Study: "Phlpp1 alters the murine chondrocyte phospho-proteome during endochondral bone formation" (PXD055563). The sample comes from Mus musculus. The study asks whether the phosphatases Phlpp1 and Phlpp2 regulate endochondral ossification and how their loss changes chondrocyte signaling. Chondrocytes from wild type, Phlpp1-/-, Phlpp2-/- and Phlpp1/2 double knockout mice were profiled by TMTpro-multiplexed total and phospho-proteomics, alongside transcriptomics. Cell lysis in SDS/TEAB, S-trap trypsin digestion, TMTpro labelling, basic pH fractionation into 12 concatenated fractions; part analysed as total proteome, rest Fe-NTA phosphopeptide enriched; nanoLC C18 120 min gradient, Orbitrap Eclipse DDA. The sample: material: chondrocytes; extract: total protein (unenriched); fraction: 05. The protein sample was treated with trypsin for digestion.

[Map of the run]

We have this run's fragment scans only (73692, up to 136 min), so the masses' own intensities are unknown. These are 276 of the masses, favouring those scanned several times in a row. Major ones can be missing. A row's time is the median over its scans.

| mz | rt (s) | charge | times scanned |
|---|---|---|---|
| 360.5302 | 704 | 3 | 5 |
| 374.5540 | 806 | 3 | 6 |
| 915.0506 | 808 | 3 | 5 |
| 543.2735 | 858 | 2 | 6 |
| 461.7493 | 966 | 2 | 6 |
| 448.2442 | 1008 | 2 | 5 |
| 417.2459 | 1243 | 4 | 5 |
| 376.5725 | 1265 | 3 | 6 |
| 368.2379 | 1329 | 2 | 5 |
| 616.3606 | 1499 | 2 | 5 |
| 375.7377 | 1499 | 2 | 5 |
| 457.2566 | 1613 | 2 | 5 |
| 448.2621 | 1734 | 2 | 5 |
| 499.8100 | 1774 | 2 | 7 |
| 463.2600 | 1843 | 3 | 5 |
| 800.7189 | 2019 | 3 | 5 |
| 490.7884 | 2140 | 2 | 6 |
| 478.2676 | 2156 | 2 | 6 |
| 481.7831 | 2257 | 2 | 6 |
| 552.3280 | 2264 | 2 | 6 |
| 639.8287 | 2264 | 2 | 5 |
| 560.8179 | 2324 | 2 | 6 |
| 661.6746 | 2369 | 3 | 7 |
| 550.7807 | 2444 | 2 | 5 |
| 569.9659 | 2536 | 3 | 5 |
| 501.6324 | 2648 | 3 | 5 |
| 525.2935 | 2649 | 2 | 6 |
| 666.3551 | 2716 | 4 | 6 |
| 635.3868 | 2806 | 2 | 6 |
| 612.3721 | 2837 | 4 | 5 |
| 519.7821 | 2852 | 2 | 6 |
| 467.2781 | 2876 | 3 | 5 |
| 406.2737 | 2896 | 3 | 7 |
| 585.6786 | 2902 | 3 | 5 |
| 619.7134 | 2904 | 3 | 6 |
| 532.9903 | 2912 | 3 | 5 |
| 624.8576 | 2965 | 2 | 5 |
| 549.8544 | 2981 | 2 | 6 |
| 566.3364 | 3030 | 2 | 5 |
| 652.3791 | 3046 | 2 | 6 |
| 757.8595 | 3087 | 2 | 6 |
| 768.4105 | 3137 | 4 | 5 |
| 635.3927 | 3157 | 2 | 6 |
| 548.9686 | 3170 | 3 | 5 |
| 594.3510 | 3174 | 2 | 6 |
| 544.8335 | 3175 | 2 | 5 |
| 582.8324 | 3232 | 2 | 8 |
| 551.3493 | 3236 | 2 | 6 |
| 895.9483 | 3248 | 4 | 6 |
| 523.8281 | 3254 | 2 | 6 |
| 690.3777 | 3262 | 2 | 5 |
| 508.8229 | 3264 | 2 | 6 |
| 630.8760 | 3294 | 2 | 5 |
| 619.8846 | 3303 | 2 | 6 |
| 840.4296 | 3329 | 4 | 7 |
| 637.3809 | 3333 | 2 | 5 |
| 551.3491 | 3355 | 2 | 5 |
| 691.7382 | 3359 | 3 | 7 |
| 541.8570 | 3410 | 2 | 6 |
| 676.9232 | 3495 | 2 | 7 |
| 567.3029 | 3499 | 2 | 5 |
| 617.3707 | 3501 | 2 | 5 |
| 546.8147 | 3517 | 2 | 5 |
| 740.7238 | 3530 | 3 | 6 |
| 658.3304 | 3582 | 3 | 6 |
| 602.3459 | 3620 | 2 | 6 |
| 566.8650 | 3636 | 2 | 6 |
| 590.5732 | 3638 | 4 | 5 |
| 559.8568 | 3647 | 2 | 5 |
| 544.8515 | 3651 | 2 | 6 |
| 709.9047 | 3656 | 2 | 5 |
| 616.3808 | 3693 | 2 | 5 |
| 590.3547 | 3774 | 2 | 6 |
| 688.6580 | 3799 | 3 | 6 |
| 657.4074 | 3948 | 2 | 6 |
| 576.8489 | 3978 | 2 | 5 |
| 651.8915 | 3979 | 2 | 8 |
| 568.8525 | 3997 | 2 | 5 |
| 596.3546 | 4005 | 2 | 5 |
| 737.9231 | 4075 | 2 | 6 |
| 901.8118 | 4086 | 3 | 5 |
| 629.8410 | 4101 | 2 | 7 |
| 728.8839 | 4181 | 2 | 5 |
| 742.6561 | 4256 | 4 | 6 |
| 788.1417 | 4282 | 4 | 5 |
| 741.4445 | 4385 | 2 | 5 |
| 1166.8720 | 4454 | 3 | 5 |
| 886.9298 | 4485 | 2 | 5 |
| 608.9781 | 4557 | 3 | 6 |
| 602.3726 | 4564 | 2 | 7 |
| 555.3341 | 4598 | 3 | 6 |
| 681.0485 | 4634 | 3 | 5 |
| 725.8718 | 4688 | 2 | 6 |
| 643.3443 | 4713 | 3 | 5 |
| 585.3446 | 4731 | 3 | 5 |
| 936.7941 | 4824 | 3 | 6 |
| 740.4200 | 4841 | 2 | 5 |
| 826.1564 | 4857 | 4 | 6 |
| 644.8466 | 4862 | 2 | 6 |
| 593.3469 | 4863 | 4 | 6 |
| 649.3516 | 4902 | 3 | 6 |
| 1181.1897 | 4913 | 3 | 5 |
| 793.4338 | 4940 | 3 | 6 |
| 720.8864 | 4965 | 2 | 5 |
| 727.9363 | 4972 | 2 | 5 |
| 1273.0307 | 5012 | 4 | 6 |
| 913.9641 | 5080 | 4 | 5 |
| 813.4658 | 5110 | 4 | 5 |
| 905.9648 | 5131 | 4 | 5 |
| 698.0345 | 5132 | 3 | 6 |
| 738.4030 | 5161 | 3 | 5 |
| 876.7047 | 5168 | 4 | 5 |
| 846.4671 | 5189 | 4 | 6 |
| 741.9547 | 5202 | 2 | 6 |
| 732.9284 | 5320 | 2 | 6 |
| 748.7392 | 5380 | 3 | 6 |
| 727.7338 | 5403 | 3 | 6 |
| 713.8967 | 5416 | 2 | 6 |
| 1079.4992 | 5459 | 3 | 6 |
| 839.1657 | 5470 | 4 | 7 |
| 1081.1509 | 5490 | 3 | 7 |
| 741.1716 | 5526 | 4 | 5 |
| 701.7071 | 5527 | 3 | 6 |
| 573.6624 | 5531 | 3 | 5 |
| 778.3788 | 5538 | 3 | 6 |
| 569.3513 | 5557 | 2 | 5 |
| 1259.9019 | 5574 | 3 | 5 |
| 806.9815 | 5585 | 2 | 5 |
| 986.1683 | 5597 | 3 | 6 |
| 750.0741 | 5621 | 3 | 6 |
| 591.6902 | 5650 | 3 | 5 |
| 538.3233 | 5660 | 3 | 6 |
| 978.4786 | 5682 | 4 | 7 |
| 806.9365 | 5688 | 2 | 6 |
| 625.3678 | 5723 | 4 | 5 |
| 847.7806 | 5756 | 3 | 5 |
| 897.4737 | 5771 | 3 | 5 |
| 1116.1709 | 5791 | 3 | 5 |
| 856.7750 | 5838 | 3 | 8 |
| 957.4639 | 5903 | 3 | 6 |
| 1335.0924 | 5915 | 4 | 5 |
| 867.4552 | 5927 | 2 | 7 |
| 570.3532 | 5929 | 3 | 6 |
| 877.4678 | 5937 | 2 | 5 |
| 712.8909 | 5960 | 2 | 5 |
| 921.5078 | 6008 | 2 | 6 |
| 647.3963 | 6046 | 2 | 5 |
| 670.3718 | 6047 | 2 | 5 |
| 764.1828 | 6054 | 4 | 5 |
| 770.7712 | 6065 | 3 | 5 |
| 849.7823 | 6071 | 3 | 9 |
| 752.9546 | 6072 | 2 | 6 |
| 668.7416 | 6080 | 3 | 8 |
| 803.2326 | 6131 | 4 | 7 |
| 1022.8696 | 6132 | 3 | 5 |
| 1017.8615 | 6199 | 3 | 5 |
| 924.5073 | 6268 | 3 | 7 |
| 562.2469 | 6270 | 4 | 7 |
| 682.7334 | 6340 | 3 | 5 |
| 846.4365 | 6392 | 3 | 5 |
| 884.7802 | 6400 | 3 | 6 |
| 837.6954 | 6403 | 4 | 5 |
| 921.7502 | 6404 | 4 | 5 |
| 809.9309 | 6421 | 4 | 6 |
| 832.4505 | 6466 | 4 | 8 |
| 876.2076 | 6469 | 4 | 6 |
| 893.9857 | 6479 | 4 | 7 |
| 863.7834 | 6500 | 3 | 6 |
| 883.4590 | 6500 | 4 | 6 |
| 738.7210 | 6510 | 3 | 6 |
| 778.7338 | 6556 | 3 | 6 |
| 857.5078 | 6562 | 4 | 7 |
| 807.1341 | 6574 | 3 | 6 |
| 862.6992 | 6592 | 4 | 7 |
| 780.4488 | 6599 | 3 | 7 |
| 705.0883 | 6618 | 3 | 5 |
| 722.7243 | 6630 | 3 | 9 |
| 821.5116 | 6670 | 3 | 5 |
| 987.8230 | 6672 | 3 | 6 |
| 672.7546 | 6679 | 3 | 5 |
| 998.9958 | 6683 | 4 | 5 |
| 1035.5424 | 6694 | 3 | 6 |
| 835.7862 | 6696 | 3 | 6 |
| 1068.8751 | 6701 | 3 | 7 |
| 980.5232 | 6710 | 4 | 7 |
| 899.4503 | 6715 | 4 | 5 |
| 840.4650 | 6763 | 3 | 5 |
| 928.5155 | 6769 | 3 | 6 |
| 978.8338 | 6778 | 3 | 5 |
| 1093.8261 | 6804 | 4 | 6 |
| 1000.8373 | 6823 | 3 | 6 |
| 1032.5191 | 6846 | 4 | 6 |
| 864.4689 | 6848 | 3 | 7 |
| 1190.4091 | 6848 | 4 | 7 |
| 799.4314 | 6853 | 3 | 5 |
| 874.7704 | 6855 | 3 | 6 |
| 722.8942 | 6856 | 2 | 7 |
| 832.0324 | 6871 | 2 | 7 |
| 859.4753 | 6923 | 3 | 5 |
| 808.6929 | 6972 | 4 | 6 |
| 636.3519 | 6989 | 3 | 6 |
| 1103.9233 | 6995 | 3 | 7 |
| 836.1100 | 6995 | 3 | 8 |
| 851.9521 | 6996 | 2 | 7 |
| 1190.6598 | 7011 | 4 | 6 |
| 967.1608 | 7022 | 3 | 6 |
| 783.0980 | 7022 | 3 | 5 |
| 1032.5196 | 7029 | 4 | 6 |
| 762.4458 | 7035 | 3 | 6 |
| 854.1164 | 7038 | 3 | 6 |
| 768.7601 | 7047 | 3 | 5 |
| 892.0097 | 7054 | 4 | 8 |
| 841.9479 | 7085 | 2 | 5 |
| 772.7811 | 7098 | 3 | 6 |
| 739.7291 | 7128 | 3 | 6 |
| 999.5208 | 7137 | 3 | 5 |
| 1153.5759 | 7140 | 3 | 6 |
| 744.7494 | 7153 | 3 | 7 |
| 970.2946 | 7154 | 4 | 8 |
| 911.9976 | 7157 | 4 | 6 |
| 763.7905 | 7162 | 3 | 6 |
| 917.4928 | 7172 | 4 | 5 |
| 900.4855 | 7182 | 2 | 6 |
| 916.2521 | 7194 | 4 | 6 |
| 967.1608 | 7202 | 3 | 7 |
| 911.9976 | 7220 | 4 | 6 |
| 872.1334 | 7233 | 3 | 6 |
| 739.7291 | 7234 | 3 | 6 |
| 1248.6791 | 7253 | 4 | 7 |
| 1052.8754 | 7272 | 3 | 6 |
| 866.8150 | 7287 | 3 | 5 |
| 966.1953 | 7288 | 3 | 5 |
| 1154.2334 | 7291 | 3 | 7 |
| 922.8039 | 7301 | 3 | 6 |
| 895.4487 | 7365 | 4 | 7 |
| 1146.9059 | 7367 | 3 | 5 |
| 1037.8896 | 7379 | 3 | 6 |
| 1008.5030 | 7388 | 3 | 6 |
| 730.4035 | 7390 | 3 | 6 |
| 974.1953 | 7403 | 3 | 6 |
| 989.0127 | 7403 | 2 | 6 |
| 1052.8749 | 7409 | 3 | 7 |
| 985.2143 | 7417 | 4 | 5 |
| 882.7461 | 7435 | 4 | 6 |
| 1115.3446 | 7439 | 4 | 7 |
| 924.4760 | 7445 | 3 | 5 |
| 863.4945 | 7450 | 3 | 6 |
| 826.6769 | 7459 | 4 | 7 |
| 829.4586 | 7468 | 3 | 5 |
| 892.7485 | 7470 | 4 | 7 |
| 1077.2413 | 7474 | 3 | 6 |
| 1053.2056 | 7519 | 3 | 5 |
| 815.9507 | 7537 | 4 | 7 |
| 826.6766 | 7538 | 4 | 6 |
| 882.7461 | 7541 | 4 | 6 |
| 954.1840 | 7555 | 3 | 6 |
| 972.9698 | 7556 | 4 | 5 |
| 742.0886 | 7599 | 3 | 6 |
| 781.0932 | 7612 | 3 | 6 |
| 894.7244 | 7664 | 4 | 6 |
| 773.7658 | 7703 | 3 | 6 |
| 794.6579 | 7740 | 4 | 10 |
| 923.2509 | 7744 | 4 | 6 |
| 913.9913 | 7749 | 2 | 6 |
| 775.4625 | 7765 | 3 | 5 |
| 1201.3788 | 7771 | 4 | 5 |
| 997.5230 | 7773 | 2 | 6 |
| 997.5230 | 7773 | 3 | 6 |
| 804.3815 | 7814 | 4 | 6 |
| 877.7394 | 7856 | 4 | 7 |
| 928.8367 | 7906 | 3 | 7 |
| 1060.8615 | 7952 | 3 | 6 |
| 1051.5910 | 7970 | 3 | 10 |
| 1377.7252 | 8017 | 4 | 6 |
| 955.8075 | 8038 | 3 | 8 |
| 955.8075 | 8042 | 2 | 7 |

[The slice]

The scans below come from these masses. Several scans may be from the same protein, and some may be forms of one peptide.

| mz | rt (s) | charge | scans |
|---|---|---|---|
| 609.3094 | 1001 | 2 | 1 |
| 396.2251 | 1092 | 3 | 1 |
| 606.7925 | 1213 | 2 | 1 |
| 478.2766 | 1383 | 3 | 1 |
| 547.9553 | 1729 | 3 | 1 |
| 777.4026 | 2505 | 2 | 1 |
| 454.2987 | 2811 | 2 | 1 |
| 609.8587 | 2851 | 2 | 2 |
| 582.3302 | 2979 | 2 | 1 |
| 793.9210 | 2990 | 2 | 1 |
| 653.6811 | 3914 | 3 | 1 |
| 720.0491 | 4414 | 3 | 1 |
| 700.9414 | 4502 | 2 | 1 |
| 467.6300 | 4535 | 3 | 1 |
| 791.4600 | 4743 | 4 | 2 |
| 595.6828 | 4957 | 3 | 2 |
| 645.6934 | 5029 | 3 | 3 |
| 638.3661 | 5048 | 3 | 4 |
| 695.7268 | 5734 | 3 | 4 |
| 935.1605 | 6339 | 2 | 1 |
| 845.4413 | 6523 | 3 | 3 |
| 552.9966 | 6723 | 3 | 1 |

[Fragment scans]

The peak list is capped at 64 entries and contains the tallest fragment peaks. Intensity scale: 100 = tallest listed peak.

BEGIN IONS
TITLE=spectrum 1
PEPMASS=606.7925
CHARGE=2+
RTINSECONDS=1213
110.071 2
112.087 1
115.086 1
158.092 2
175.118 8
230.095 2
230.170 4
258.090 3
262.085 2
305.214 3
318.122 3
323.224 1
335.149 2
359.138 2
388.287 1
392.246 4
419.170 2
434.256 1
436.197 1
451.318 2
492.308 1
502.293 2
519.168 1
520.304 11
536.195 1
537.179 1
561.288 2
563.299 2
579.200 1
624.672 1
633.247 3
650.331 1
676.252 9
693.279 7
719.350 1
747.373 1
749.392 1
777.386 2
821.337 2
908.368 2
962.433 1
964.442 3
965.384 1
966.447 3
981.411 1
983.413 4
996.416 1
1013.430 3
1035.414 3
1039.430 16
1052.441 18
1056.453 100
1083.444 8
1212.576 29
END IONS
Marked peaks:
y1	175.118
y2	335.149
y3	436.197
y5	693.279
y6	821.337
b1	392.246
b2	520.304
b4	777.386
y1-NH3	158.092
y2-NH3	318.122
y3-NH3	419.170
y4-NH3	579.200
y5-NH3	676.252
b2-H2O	502.293
a2	492.308
a4	749.392
precursor	1212.576
immonium R-NH3	112.087
tag ion	305.214
Plausible peptides:
- (tmtpro)-SQPC(cam)TC(cam)R 99%

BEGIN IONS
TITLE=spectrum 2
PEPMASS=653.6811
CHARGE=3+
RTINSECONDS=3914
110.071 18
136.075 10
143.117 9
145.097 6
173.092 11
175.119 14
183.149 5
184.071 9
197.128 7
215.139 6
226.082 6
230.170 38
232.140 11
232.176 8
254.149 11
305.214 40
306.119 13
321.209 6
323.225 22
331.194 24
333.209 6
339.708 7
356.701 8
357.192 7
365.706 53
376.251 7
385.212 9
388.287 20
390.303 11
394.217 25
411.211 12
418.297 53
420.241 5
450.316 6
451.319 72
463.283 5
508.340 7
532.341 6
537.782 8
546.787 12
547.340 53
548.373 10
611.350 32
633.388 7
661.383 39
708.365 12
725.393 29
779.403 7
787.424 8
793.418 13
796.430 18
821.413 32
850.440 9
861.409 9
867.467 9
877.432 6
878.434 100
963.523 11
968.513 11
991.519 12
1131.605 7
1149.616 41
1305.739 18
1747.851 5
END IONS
Marked peaks:
y1	451.319
y2	611.350
y3	725.393
y4	796.430
y5	867.467
y6	968.513
b1	418.297
b2	547.340
b3	661.383
b4	821.413
b5	878.434
b6	991.519
y3-NH3	708.365
y4-NH3	779.403
y5-NH3	850.440
b5-NH3	861.409
a1	390.303
a3	633.388
a4	793.418
a6	963.523
internal-TA-CO	145.097
internal-TA	173.092
internal-IT-H2O	197.128
internal-IT	215.139
tag ion	305.214
Plausible peptides:
- (tmtpro)-LENC(cam)GITAANC(cam)K(tmtpro) 99%

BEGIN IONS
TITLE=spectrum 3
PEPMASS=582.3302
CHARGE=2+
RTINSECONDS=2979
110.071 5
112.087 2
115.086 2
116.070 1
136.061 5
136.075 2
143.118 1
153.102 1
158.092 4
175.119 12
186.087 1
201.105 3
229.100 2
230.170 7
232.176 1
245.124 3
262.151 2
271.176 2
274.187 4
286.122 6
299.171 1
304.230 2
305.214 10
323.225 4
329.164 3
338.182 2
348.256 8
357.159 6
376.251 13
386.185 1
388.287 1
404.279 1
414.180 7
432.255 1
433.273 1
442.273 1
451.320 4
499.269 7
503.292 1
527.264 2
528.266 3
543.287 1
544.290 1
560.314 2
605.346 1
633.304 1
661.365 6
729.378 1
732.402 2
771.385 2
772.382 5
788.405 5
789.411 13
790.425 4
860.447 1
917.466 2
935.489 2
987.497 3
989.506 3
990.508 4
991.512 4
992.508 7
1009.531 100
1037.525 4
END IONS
Marked peaks:
y1	175.119
y2	262.151
y4	432.255
y5	503.292
y6	560.314
y8	788.405
b1	376.251
b4	661.365
b5	732.402
y1-NH3	158.092
y2-NH3	245.124
y6-NH3	543.287
y8-NH3	771.385
a1	348.256
internal-GAG	186.087
internal-PMG	286.122
internal-GAGI	299.171
internal-PMGA	357.159
internal-PMGAG	414.180
internal-PMGAGI	527.264
immonium R-NH3	112.087
tag ion	305.214
Plausible peptides:
- (tmtpro)-APMGAGISR 99%

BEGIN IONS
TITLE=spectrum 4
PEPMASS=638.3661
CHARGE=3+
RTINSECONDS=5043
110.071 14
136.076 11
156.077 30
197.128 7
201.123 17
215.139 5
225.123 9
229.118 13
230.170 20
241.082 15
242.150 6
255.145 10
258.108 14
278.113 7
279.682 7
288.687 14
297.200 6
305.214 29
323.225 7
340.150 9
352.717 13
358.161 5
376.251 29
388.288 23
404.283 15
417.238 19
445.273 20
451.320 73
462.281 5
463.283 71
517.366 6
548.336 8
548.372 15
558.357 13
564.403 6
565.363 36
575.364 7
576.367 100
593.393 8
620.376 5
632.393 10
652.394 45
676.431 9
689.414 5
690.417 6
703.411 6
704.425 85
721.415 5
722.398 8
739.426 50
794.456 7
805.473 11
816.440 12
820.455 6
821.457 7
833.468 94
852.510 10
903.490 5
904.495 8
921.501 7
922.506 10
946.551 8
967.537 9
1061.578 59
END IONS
Marked peaks:
y1	451.320
y2	565.363
y3	652.394
y4	739.426
y5	852.510
y6	967.537
b1	376.251
b2	463.283
b3	576.367
b4	704.425
b5	833.468
b6	946.551
b7	1061.578
y2-NH3	548.336
y4-H2O	721.415
y4-NH3	722.398
b2-H2O	445.273
b3-H2O	558.357
b5-NH3	816.440
a3	548.372
a4	676.431
a5	805.473
internal-SL	201.123
internal-LD	229.118
internal-LQ	242.150
internal-QE	258.108
internal-ELD-H2O	340.150
internal-ELD	358.161
tag ion	305.214
Plausible peptides:
- (tmtpro)-ASLQELDLSSNK(tmtpro) 99%

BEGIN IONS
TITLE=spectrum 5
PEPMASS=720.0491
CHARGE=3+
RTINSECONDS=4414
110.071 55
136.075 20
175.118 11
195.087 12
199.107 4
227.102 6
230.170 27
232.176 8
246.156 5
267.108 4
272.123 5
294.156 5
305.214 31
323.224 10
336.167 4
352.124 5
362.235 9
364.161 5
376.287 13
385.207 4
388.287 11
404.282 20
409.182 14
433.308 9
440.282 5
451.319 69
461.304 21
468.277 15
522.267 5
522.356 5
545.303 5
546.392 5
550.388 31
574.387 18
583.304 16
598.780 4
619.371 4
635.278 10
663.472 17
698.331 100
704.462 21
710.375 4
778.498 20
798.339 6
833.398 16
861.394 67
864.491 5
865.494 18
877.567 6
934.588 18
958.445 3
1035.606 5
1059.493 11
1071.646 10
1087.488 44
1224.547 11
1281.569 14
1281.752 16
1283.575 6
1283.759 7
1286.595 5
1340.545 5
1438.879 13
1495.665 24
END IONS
Marked peaks:
y1	451.319
y2	550.388
y3	663.472
y4	778.498
y5	877.567
y6	934.588
y7	1071.646
b1	468.277
b2	583.304
b3	698.331
b4	861.394
b5	958.445
b6	1087.488
b7	1224.547
b8	1281.569
b10	1495.665
y1-H2O	433.308
a1	440.282
a4	833.398
a6	1059.493
internal-HG	195.087
internal-PE-CO	199.107
internal-PE	227.102
internal-EH	267.108
internal-GVD	272.123
internal-HGV	294.156
internal-PEH	364.161
internal-GVDI	385.207
internal-HGVD	409.182
internal-PEHGVD	635.278
immonium H	110.071
immonium Y	136.075
tag ion	305.214
Plausible peptides:
- (tmtpro)-YDDYPEHGVDIVK(tmtpro) 99%

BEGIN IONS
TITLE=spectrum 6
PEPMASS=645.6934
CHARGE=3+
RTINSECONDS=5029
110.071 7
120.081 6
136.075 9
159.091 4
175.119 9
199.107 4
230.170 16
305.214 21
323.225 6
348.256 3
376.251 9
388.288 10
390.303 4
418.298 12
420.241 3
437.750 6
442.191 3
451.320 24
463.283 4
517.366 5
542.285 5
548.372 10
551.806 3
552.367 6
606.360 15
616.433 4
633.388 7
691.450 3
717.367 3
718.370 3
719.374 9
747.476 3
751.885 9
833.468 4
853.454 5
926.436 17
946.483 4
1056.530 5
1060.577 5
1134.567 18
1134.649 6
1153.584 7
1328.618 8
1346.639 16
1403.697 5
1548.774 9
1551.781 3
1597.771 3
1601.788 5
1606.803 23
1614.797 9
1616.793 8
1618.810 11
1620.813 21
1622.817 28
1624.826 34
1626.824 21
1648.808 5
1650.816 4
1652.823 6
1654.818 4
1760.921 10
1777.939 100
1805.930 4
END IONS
Marked peaks:
y1	451.320
y7^2	551.806
b1	376.251
b2	463.283
b5	833.468
a1	348.256
a3	548.372
tag ion	305.214
Plausible peptides:
- (tmtpro)-ASLQELDLSSNK(tmtpro) with a sodium ion in place of a proton (+21.982 Da); the site is not settled 40%
- anything else 60%

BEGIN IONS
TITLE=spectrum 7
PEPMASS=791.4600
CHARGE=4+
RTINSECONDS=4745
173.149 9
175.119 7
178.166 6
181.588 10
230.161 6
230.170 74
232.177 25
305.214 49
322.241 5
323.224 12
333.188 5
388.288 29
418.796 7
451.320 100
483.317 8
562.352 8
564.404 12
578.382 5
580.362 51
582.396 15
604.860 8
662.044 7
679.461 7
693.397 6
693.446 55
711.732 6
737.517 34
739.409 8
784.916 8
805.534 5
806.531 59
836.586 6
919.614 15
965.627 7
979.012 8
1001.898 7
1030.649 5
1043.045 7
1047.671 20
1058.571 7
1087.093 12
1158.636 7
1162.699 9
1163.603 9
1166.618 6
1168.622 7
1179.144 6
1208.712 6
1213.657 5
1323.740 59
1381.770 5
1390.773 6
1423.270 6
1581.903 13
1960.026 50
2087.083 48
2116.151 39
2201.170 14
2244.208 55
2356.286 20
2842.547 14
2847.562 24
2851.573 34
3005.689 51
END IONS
Marked peaks:
y1	451.320
y2	580.362
y3	693.446
y4	806.531
y5	919.614
y6	1047.671
y7	1162.699
y15^2	1213.657
b1	737.517
b2	836.586
b2^2	418.796
b3	965.627
b3^2	483.317
b5	1208.712
b5^2	604.860
b6	1323.740
b8^2	784.916
b10	2116.151
b10^2	1058.571
b11	2244.208
b12^2	1179.144
y2-H2O	562.352
y6-NH3	1030.649
precursor^2	1581.903
tag ion	305.214
Plausible peptides:
- (tmtpro)-K(tmtpro)VENEDMNK(tmtpro)DQILLEK(tmtpro) 99%

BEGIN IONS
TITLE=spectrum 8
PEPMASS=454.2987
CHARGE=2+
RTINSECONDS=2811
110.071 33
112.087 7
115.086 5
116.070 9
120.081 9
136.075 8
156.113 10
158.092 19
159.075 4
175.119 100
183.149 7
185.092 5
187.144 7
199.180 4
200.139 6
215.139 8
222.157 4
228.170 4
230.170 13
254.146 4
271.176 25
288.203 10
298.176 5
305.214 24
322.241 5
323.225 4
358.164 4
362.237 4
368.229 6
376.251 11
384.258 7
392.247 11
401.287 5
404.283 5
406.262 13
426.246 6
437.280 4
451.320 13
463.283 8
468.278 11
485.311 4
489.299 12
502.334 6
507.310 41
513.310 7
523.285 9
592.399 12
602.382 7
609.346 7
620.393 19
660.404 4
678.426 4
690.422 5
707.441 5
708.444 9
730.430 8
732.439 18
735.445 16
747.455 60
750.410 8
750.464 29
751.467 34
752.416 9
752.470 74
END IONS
Marked peaks: no assignments
Plausible peptides: no reliable match

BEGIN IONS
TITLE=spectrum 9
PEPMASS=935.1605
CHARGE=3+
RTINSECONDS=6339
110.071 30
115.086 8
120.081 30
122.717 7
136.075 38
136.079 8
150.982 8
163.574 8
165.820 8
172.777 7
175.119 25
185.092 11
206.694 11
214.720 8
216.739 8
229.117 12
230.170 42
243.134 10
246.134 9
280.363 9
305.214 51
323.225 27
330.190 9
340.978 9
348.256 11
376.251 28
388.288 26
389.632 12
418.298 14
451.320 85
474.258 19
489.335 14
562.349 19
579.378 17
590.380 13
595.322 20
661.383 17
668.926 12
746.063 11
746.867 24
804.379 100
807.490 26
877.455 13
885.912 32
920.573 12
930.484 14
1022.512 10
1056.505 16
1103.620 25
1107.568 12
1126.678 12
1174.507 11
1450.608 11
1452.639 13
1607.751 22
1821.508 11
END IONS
Marked peaks:
y1	451.320
y2	579.378
y4	807.490
y5	920.573
y16^2	1107.568
b5^2	474.258
b7^2	595.322
b10^2	746.867
b11	1607.751
b11^2	804.379
b12^2	885.912
b15^2	1056.505
y2-NH3	562.349
b5-NH3	930.484
internal-DL	229.117
internal-LE	243.134
immonium Y	136.075
tag ion	305.214
Plausible peptides:
- (tmtpro)-ERDLELEMGDDYILDLQK(tmtpro) 99%

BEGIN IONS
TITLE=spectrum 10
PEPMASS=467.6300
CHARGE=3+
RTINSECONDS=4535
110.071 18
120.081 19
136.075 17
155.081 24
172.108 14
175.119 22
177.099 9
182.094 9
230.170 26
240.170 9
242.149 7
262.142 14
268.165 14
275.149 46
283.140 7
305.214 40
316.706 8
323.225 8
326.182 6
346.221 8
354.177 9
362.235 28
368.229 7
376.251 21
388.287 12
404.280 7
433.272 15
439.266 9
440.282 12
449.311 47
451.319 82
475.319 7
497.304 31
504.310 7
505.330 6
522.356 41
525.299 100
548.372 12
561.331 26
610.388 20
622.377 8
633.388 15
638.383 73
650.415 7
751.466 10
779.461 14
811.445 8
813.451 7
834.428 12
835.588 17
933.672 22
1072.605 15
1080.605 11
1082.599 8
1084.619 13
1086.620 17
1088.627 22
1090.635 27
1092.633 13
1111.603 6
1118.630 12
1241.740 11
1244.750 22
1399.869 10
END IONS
Marked peaks:
y1	451.319
y2	522.356
y3	650.415
b1	362.235
b2	525.299
b3	638.383
b4	751.466
y2-NH3	505.330
y3-NH3	633.388
a2	497.304
a3	610.388
immonium Y	136.075
tag ion	305.214
Plausible peptides:
- (tmtpro)-GYILQAK(tmtpro) 99%

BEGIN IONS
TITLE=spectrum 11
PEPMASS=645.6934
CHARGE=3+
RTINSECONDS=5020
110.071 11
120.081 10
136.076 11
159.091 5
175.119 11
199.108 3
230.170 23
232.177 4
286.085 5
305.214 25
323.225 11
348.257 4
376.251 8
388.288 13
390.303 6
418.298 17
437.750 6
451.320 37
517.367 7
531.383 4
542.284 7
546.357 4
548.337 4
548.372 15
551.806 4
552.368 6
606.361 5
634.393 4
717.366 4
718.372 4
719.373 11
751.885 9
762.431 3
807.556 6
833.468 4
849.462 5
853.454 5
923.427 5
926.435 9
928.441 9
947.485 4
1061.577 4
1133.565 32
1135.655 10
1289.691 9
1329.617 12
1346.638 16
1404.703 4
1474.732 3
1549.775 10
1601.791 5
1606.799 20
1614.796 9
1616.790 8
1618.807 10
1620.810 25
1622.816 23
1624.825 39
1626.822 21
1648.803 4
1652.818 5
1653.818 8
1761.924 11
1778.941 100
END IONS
Marked peaks: no assignments
Plausible peptides: no reliable match

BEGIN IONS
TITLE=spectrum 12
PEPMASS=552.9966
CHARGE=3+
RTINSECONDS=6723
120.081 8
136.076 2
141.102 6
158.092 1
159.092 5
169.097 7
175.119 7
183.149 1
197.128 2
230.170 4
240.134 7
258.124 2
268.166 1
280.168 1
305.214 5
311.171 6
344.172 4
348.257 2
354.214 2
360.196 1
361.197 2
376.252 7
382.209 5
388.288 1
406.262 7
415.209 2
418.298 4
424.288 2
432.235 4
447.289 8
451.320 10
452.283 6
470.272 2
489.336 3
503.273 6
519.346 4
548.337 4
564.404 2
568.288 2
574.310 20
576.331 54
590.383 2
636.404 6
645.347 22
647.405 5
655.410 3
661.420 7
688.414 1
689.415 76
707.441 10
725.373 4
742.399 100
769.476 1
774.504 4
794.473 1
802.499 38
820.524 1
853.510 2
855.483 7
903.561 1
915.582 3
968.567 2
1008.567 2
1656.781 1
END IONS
Marked peaks:
y1	175.119
y2	361.197
y3	432.235
y4	503.273
y5	574.310
y6	645.347
y7	742.399
y8	855.483
y9	968.567
b1	376.252
b2	447.289
b3	576.331
b4	689.415
b5	802.499
b6	915.582
y1-NH3	158.092
y2-NH3	344.172
y3-NH3	415.209
y7-NH3	725.373
a1	348.257
a3	548.337
a4	661.420
a5	774.504
internal-PA-CO	141.102
internal-PA	169.097
internal-PAA	240.134
internal-AW	258.124
internal-PAAA	311.171
internal-PAAAA	382.209
internal-PAAAAW	568.288
immonium W	159.092
tag ion	305.214
Plausible peptides:
- (tmtpro)-AAELLLPAAAAWR 99%

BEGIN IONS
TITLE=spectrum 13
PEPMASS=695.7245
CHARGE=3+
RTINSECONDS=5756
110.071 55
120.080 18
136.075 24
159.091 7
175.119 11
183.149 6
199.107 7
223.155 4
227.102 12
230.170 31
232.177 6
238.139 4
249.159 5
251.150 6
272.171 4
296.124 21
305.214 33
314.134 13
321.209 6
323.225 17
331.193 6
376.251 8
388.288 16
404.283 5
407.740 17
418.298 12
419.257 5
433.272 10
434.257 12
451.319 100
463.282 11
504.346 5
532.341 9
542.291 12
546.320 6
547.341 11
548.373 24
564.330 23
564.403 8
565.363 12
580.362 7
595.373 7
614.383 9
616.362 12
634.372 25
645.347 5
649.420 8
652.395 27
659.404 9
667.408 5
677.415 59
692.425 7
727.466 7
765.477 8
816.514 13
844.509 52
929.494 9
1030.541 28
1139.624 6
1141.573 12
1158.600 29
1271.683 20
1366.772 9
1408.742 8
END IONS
Marked peaks:
y1	175.119
y5	645.347
y8	929.494
y9	1030.541
y10	1158.600
y11	1271.683
y12	1408.742
b1	376.251
b2	463.282
b3	564.330
b4	677.415
b5^2	407.740
y10-NH3	1141.573
b3-H2O	546.320
b4-H2O	659.404
a4	649.420
immonium H	110.071
immonium W	159.091
tag ion	305.214
Plausible peptides:
- (tmtpro)-ASTLHLQTGNLLNWGR 99%

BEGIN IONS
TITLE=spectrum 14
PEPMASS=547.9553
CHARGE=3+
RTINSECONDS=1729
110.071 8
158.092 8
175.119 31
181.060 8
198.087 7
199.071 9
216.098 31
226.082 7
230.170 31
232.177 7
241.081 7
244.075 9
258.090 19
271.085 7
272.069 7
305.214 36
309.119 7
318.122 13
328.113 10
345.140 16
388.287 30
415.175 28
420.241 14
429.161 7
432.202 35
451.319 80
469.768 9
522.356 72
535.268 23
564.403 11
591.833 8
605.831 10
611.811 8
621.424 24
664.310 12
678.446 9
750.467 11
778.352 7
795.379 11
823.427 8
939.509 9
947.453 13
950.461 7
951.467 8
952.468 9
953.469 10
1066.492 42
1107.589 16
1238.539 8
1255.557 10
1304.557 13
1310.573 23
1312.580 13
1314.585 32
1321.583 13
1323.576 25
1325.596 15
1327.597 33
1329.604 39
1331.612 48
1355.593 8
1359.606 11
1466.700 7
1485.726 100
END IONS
Marked peaks:
y1	175.119
y3	432.202
y6	1107.589
y7^2	611.811
b1	420.241
b2	535.268
b3	664.310
b4	778.352
b5^2	605.831
y1-NH3	158.092
y2-NH3	318.122
y3-NH3	415.175
tag ion	305.214
Plausible peptides:
- (tmtpro)-DDENK(tmtpro)PC(cam)R 99%

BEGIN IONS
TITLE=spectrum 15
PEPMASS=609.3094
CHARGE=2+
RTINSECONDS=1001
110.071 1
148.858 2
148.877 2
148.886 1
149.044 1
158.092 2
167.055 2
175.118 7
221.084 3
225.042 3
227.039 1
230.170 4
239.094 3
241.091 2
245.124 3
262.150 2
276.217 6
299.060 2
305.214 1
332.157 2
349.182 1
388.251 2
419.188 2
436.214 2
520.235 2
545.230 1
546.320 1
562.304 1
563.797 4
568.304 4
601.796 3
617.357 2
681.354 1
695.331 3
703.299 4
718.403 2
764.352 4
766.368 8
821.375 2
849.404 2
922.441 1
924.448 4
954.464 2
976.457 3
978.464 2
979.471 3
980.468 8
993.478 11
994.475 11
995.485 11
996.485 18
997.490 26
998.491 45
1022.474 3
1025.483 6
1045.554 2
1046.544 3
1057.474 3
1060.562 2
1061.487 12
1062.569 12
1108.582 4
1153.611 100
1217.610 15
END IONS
Marked peaks:
y1	175.118
y2	262.150
y3	349.182
y4	436.214
y7	695.331
y8	766.368
b4	681.354
y1-NH3	158.092
y2-NH3	245.124
y3-NH3	332.157
y4-NH3	419.188
y5-NH3	520.235
b3-CH4SO	546.320
b4-CH4SO	617.357
b5-CH4SO	718.403
b8-H2O	1025.483
precursor	1217.610
tag ion	305.214
Plausible peptides:
- (tmtpro)-M(ox)ASATSSSR 90%

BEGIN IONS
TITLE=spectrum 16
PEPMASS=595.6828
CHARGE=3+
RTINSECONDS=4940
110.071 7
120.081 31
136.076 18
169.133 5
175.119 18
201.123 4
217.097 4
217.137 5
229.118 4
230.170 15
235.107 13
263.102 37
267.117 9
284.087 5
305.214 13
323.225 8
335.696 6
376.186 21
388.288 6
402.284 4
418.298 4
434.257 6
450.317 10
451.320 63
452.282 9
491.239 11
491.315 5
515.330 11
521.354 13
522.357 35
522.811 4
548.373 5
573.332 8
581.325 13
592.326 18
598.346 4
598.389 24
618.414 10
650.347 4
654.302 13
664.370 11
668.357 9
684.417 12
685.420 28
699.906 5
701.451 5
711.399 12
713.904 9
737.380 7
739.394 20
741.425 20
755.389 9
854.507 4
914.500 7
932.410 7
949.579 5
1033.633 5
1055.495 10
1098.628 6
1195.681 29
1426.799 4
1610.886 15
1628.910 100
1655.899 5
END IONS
Marked peaks:
y1	175.119
y5	515.330
y7	741.425
y8	854.507
y10	1098.628
y11	1195.681
y11^2	598.346
b1	434.257
b6^2	522.811
b9^2	664.370
b10	1426.799
b10^2	713.904
b2-NH3	573.332
b3-NH3^2	335.696
b5-NH3	914.500
immonium F	120.081
tag ion	305.214
Plausible peptides:
- (tmtpro)-ERPPFIPEGVIAR 99%

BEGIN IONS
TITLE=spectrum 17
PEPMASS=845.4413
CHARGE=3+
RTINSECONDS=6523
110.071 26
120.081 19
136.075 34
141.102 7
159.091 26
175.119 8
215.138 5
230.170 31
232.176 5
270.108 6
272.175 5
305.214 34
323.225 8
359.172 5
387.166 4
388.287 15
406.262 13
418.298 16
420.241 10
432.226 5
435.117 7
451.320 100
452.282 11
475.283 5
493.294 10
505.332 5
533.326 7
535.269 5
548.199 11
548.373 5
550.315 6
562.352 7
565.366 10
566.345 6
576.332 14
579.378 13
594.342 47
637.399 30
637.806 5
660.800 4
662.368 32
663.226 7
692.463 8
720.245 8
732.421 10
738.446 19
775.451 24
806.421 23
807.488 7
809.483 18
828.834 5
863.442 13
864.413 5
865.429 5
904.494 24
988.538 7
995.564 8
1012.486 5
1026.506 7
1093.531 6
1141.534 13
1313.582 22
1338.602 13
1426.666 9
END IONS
Compared with scan 9, the neutral mass is about 269.16 Da lighter. Shared peaks include scan 9's y1, y2 and y4. Shifted by that mass: that scan's b11 to 1338.602 (b9 here).
Marked peaks:
y1	451.320
y2	579.378
y3	692.463
y4	807.488
b1	420.241
b2	533.326
b3	662.368
b4	775.451
b5	904.494
b9	1338.602
y2-NH3	562.352
a2	505.332
internal-M(ox)GDD	435.117
immonium Y	136.075
tag ion	305.214
Plausible peptides:
- (tmtpro)-DLELEM(ox)GDDYILDLQK(tmtpro) 99%

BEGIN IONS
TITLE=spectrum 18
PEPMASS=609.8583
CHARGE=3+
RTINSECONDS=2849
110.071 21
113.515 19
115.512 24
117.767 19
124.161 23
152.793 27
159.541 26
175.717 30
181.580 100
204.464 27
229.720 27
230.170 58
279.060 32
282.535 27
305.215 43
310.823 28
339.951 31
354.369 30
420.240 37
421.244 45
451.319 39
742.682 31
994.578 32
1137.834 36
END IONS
Marked peaks: no assignments
Plausible peptides: unknown

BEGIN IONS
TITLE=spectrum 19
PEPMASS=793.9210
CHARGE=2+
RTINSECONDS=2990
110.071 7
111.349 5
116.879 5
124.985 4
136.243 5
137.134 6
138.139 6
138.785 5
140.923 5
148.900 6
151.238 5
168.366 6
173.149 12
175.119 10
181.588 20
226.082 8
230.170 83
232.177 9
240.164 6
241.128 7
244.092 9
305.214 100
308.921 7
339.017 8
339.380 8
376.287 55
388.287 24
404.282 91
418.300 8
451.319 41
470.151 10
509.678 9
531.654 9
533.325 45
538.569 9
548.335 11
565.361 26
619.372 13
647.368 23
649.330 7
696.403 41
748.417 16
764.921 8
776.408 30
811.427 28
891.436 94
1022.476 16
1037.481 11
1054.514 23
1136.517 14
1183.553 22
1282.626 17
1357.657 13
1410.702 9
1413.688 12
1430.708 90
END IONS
Marked peaks:
y1	451.319
y2	565.361
y3	696.403
y4	811.427
y6	1054.514
y7	1183.553
b1	404.282
b2	533.325
b3	647.368
b4	776.408
b5	891.436
b6	1022.476
b7	1136.517
y2-NH3	548.335
y6-NH3	1037.481
a1	376.287
a3	619.372
a4	748.417
internal-EN-H2O	226.082
internal-EN	244.092
tag ion	305.214
Plausible peptides:
- (tmtpro)-VENEDMNK(tmtpro) 99%

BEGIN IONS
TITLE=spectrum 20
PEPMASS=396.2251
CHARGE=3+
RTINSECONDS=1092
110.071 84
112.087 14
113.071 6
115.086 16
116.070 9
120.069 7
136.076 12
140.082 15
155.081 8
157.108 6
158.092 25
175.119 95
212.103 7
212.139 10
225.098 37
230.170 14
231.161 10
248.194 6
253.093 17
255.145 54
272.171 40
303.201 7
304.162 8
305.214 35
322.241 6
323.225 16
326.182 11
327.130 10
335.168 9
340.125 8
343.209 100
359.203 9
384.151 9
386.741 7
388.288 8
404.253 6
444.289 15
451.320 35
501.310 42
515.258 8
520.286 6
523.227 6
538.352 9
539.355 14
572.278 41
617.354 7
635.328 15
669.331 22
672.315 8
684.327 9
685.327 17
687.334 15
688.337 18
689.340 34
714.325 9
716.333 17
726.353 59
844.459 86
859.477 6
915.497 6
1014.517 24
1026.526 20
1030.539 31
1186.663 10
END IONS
Marked peaks:
y1	175.119
y2	272.171
y3	343.209
y5	515.258
y6	572.278
y7	669.331
y7^2	335.168
y8	726.353
b1^2	231.161
b6	844.459
b7	915.497
y1-H2O	157.108
y1-NH3	158.092
y2-NH3	255.145
y3-NH3	326.182
b2-NH3	501.310
precursor	1186.663
internal-GP	155.081
internal-GPG	212.103
internal-PGGD	327.130
immonium R-NH3	112.087
tag ion	305.214
Plausible peptides:
- (tmtpro)-RGPGGDAPR 99%

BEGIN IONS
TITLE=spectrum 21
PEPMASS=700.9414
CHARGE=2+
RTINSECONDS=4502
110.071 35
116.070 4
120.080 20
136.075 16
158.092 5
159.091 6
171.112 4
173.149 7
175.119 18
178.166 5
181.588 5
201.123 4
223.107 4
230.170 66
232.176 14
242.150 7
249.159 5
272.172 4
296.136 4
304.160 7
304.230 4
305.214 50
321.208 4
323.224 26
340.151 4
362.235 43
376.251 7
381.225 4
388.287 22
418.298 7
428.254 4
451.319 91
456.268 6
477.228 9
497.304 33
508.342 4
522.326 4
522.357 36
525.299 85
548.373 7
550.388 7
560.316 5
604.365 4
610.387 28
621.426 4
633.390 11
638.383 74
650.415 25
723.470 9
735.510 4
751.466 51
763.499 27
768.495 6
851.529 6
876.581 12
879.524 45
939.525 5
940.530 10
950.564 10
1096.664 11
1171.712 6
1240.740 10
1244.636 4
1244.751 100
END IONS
The same neutral mass as scan 10, at another charge. The peaks in common include that scan's b1, b2, b3, b4, y1, y2 and y3.
Marked peaks:
y1	451.319
y2	522.357
y3	650.415
y4	763.499
y5	876.581
b1	362.235
b2	525.299
b3	638.383
b4	751.466
b5	879.524
b6	950.564
y3-NH3	633.390
a2	497.304
a3	610.387
a4	723.470
a5	851.529
internal-LQ	242.150
immonium Y	136.075
tag ion	305.214
Plausible peptides:
- (tmtpro)-GYILQAK(tmtpro) 99%

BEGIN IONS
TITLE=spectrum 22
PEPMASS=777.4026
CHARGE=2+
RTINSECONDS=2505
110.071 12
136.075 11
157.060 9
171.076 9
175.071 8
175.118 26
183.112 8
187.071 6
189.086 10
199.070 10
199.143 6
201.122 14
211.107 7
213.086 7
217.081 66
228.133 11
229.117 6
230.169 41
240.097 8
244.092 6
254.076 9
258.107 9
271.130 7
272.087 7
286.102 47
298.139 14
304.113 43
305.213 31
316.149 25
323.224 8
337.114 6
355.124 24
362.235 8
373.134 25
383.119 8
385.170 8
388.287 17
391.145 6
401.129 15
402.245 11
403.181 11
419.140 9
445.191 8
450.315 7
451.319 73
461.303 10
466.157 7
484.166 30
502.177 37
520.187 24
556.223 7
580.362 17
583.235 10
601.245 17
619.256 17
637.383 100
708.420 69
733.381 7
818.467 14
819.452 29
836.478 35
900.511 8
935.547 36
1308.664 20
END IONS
Marked peaks:
y1	451.319
y2	580.362
y3	637.383
y4	708.420
y5	836.478
y6	935.547
b2	217.081
b3	304.113
b4	391.145
b5	520.187
b6	619.256
y5-H2O	818.467
y5-NH3	819.452
b2-H2O	199.070
b3-H2O	286.102
b4-H2O	373.134
b5-H2O	502.177
b6-H2O	601.245
a2	189.086
internal-SS-H2O	157.060
internal-SS	175.071
internal-GE	187.071
internal-VV	199.143
internal-EV-CO	201.122
internal-EV-H2O	211.107
internal-VQ	228.133
internal-EV	229.117
internal-AGE-H2O	240.097
internal-AGE	258.107
internal-SEV-H2O	298.139
internal-SEV	316.149
internal-SSEV	403.181
internal-DSSE	419.140
tag ion	305.213
Plausible peptides:
- TDSSEVVQAGEK(tmtpro) 99%

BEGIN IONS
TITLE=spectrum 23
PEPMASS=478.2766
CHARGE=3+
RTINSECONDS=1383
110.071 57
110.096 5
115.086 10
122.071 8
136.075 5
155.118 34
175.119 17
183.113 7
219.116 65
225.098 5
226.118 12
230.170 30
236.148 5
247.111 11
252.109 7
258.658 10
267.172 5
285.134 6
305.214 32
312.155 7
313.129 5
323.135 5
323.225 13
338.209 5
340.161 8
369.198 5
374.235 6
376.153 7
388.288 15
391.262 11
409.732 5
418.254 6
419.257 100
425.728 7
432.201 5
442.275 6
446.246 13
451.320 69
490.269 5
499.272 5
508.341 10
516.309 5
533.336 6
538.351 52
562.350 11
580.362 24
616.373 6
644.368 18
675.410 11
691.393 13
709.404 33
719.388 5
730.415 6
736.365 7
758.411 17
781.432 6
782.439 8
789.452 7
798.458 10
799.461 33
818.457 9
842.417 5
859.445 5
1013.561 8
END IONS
Marked peaks:
y1	451.320
y2	538.351
y3	675.410
y3^2	338.209
y4	789.452
b1	419.257
b2	516.309
b3	644.368
b4	758.411
y6-NH3^2	499.272
a1	391.262
a3	616.373
a4	730.415
internal-PQN	340.161
immonium H	110.071
tag ion	305.214
Plausible peptides:
- (tmtpro)-NPQNHSK(tmtpro) 99%

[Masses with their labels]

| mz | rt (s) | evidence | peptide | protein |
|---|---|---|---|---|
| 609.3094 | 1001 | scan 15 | (tmtpro)-M(ox)ASATSSSR | Uhrf1 |
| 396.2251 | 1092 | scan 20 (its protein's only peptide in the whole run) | (tmtpro)-RGPGGDAPR | Fbrs (rests on one peptide) |
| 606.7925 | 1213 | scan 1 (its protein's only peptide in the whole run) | (tmtpro)-SQPC(cam)TC(cam)R | St3gal1 (rests on one peptide) |
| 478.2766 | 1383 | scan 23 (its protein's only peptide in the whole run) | (tmtpro)-NPQNHSK(tmtpro) | Utp14a (rests on one peptide) |
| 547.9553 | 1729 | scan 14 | (tmtpro)-DDENK(tmtpro)PC(cam)R | Uhrf1 |
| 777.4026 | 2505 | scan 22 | TDSSEVVQAGEK(tmtpro) | Uhrf1 |
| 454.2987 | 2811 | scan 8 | unknown | - |
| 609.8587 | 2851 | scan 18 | unknown | - |
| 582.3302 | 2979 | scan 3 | (tmtpro)-APMGAGISR | Pgm2 |
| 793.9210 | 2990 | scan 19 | (tmtpro)-VENEDMNK(tmtpro) | Septin2 |
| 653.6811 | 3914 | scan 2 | (tmtpro)-LENC(cam)GITAANC(cam)K(tmtpro) | Rnh1 |
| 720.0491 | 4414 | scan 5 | (tmtpro)-YDDYPEHGVDIVK(tmtpro) | Uhrf1 |
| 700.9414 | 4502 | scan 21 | (tmtpro)-GYILQAK(tmtpro) | Gclm |
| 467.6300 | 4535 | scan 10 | (tmtpro)-GYILQAK(tmtpro) | Gclm |
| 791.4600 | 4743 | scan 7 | (tmtpro)-K(tmtpro)VENEDMNK(tmtpro)DQILLEK(tmtpro) | Septin2 |
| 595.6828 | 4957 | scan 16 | (tmtpro)-ERPPFIPEGVIAR | Gtpbp4 |
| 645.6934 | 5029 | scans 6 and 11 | (tmtpro)-ASLQELDLSSNK(tmtpro) with a sodium ion in place of a proton (+21.982 Da) (unlocalised) (only a guess) | Rnh1, if the peptide is right |
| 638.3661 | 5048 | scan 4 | (tmtpro)-ASLQELDLSSNK(tmtpro) | Rnh1 |
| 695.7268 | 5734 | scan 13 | (tmtpro)-ASTLHLQTGNLLNWGR | Gclm |
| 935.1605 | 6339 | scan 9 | (tmtpro)-ERDLELEMGDDYILDLQK(tmtpro) | Gtpbp4 |
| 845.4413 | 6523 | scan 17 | (tmtpro)-DLELEM(ox)GDDYILDLQK(tmtpro) | Gtpbp4 |
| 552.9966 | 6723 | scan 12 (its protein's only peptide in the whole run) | (tmtpro)-AAELLLPAAAAWR | QNG1 (rests on one peptide) |

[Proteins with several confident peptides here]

- Scans 2 and 4: 2 peptides of Ribonuclease inhibitor (Rnh1, Q91VI7). These scans cover residues 201-212 and 222-233 of its 456 residues. Scan 6 may belong here too.
- Scans 5, 14, 15 and 22: 4 peptides of E3 ubiquitin-protein ligase UHRF1 (Uhrf1, Q8VDF2). These scans cover residues 184-196, 312-319, 370-381 and 391-399 of its 782 residues.
- Scans 7 and 19: 2 peptides of Septin-2 (Septin2, P42208). These scans cover residues 310-325 of its 361 residues.
- Scans 9, 16 and 17: 3 peptides of GTP-binding protein 4 (Gtpbp4, Q99ME9). These scans cover residues 372-384 and 398-415 of its 634 residues.
- Scans 10, 13 and 21: 2 peptides of Glutamate--cysteine ligase regulatory subunit (Gclm, O09172). These scans cover residues 15-30 and 264-270 of its 274 residues.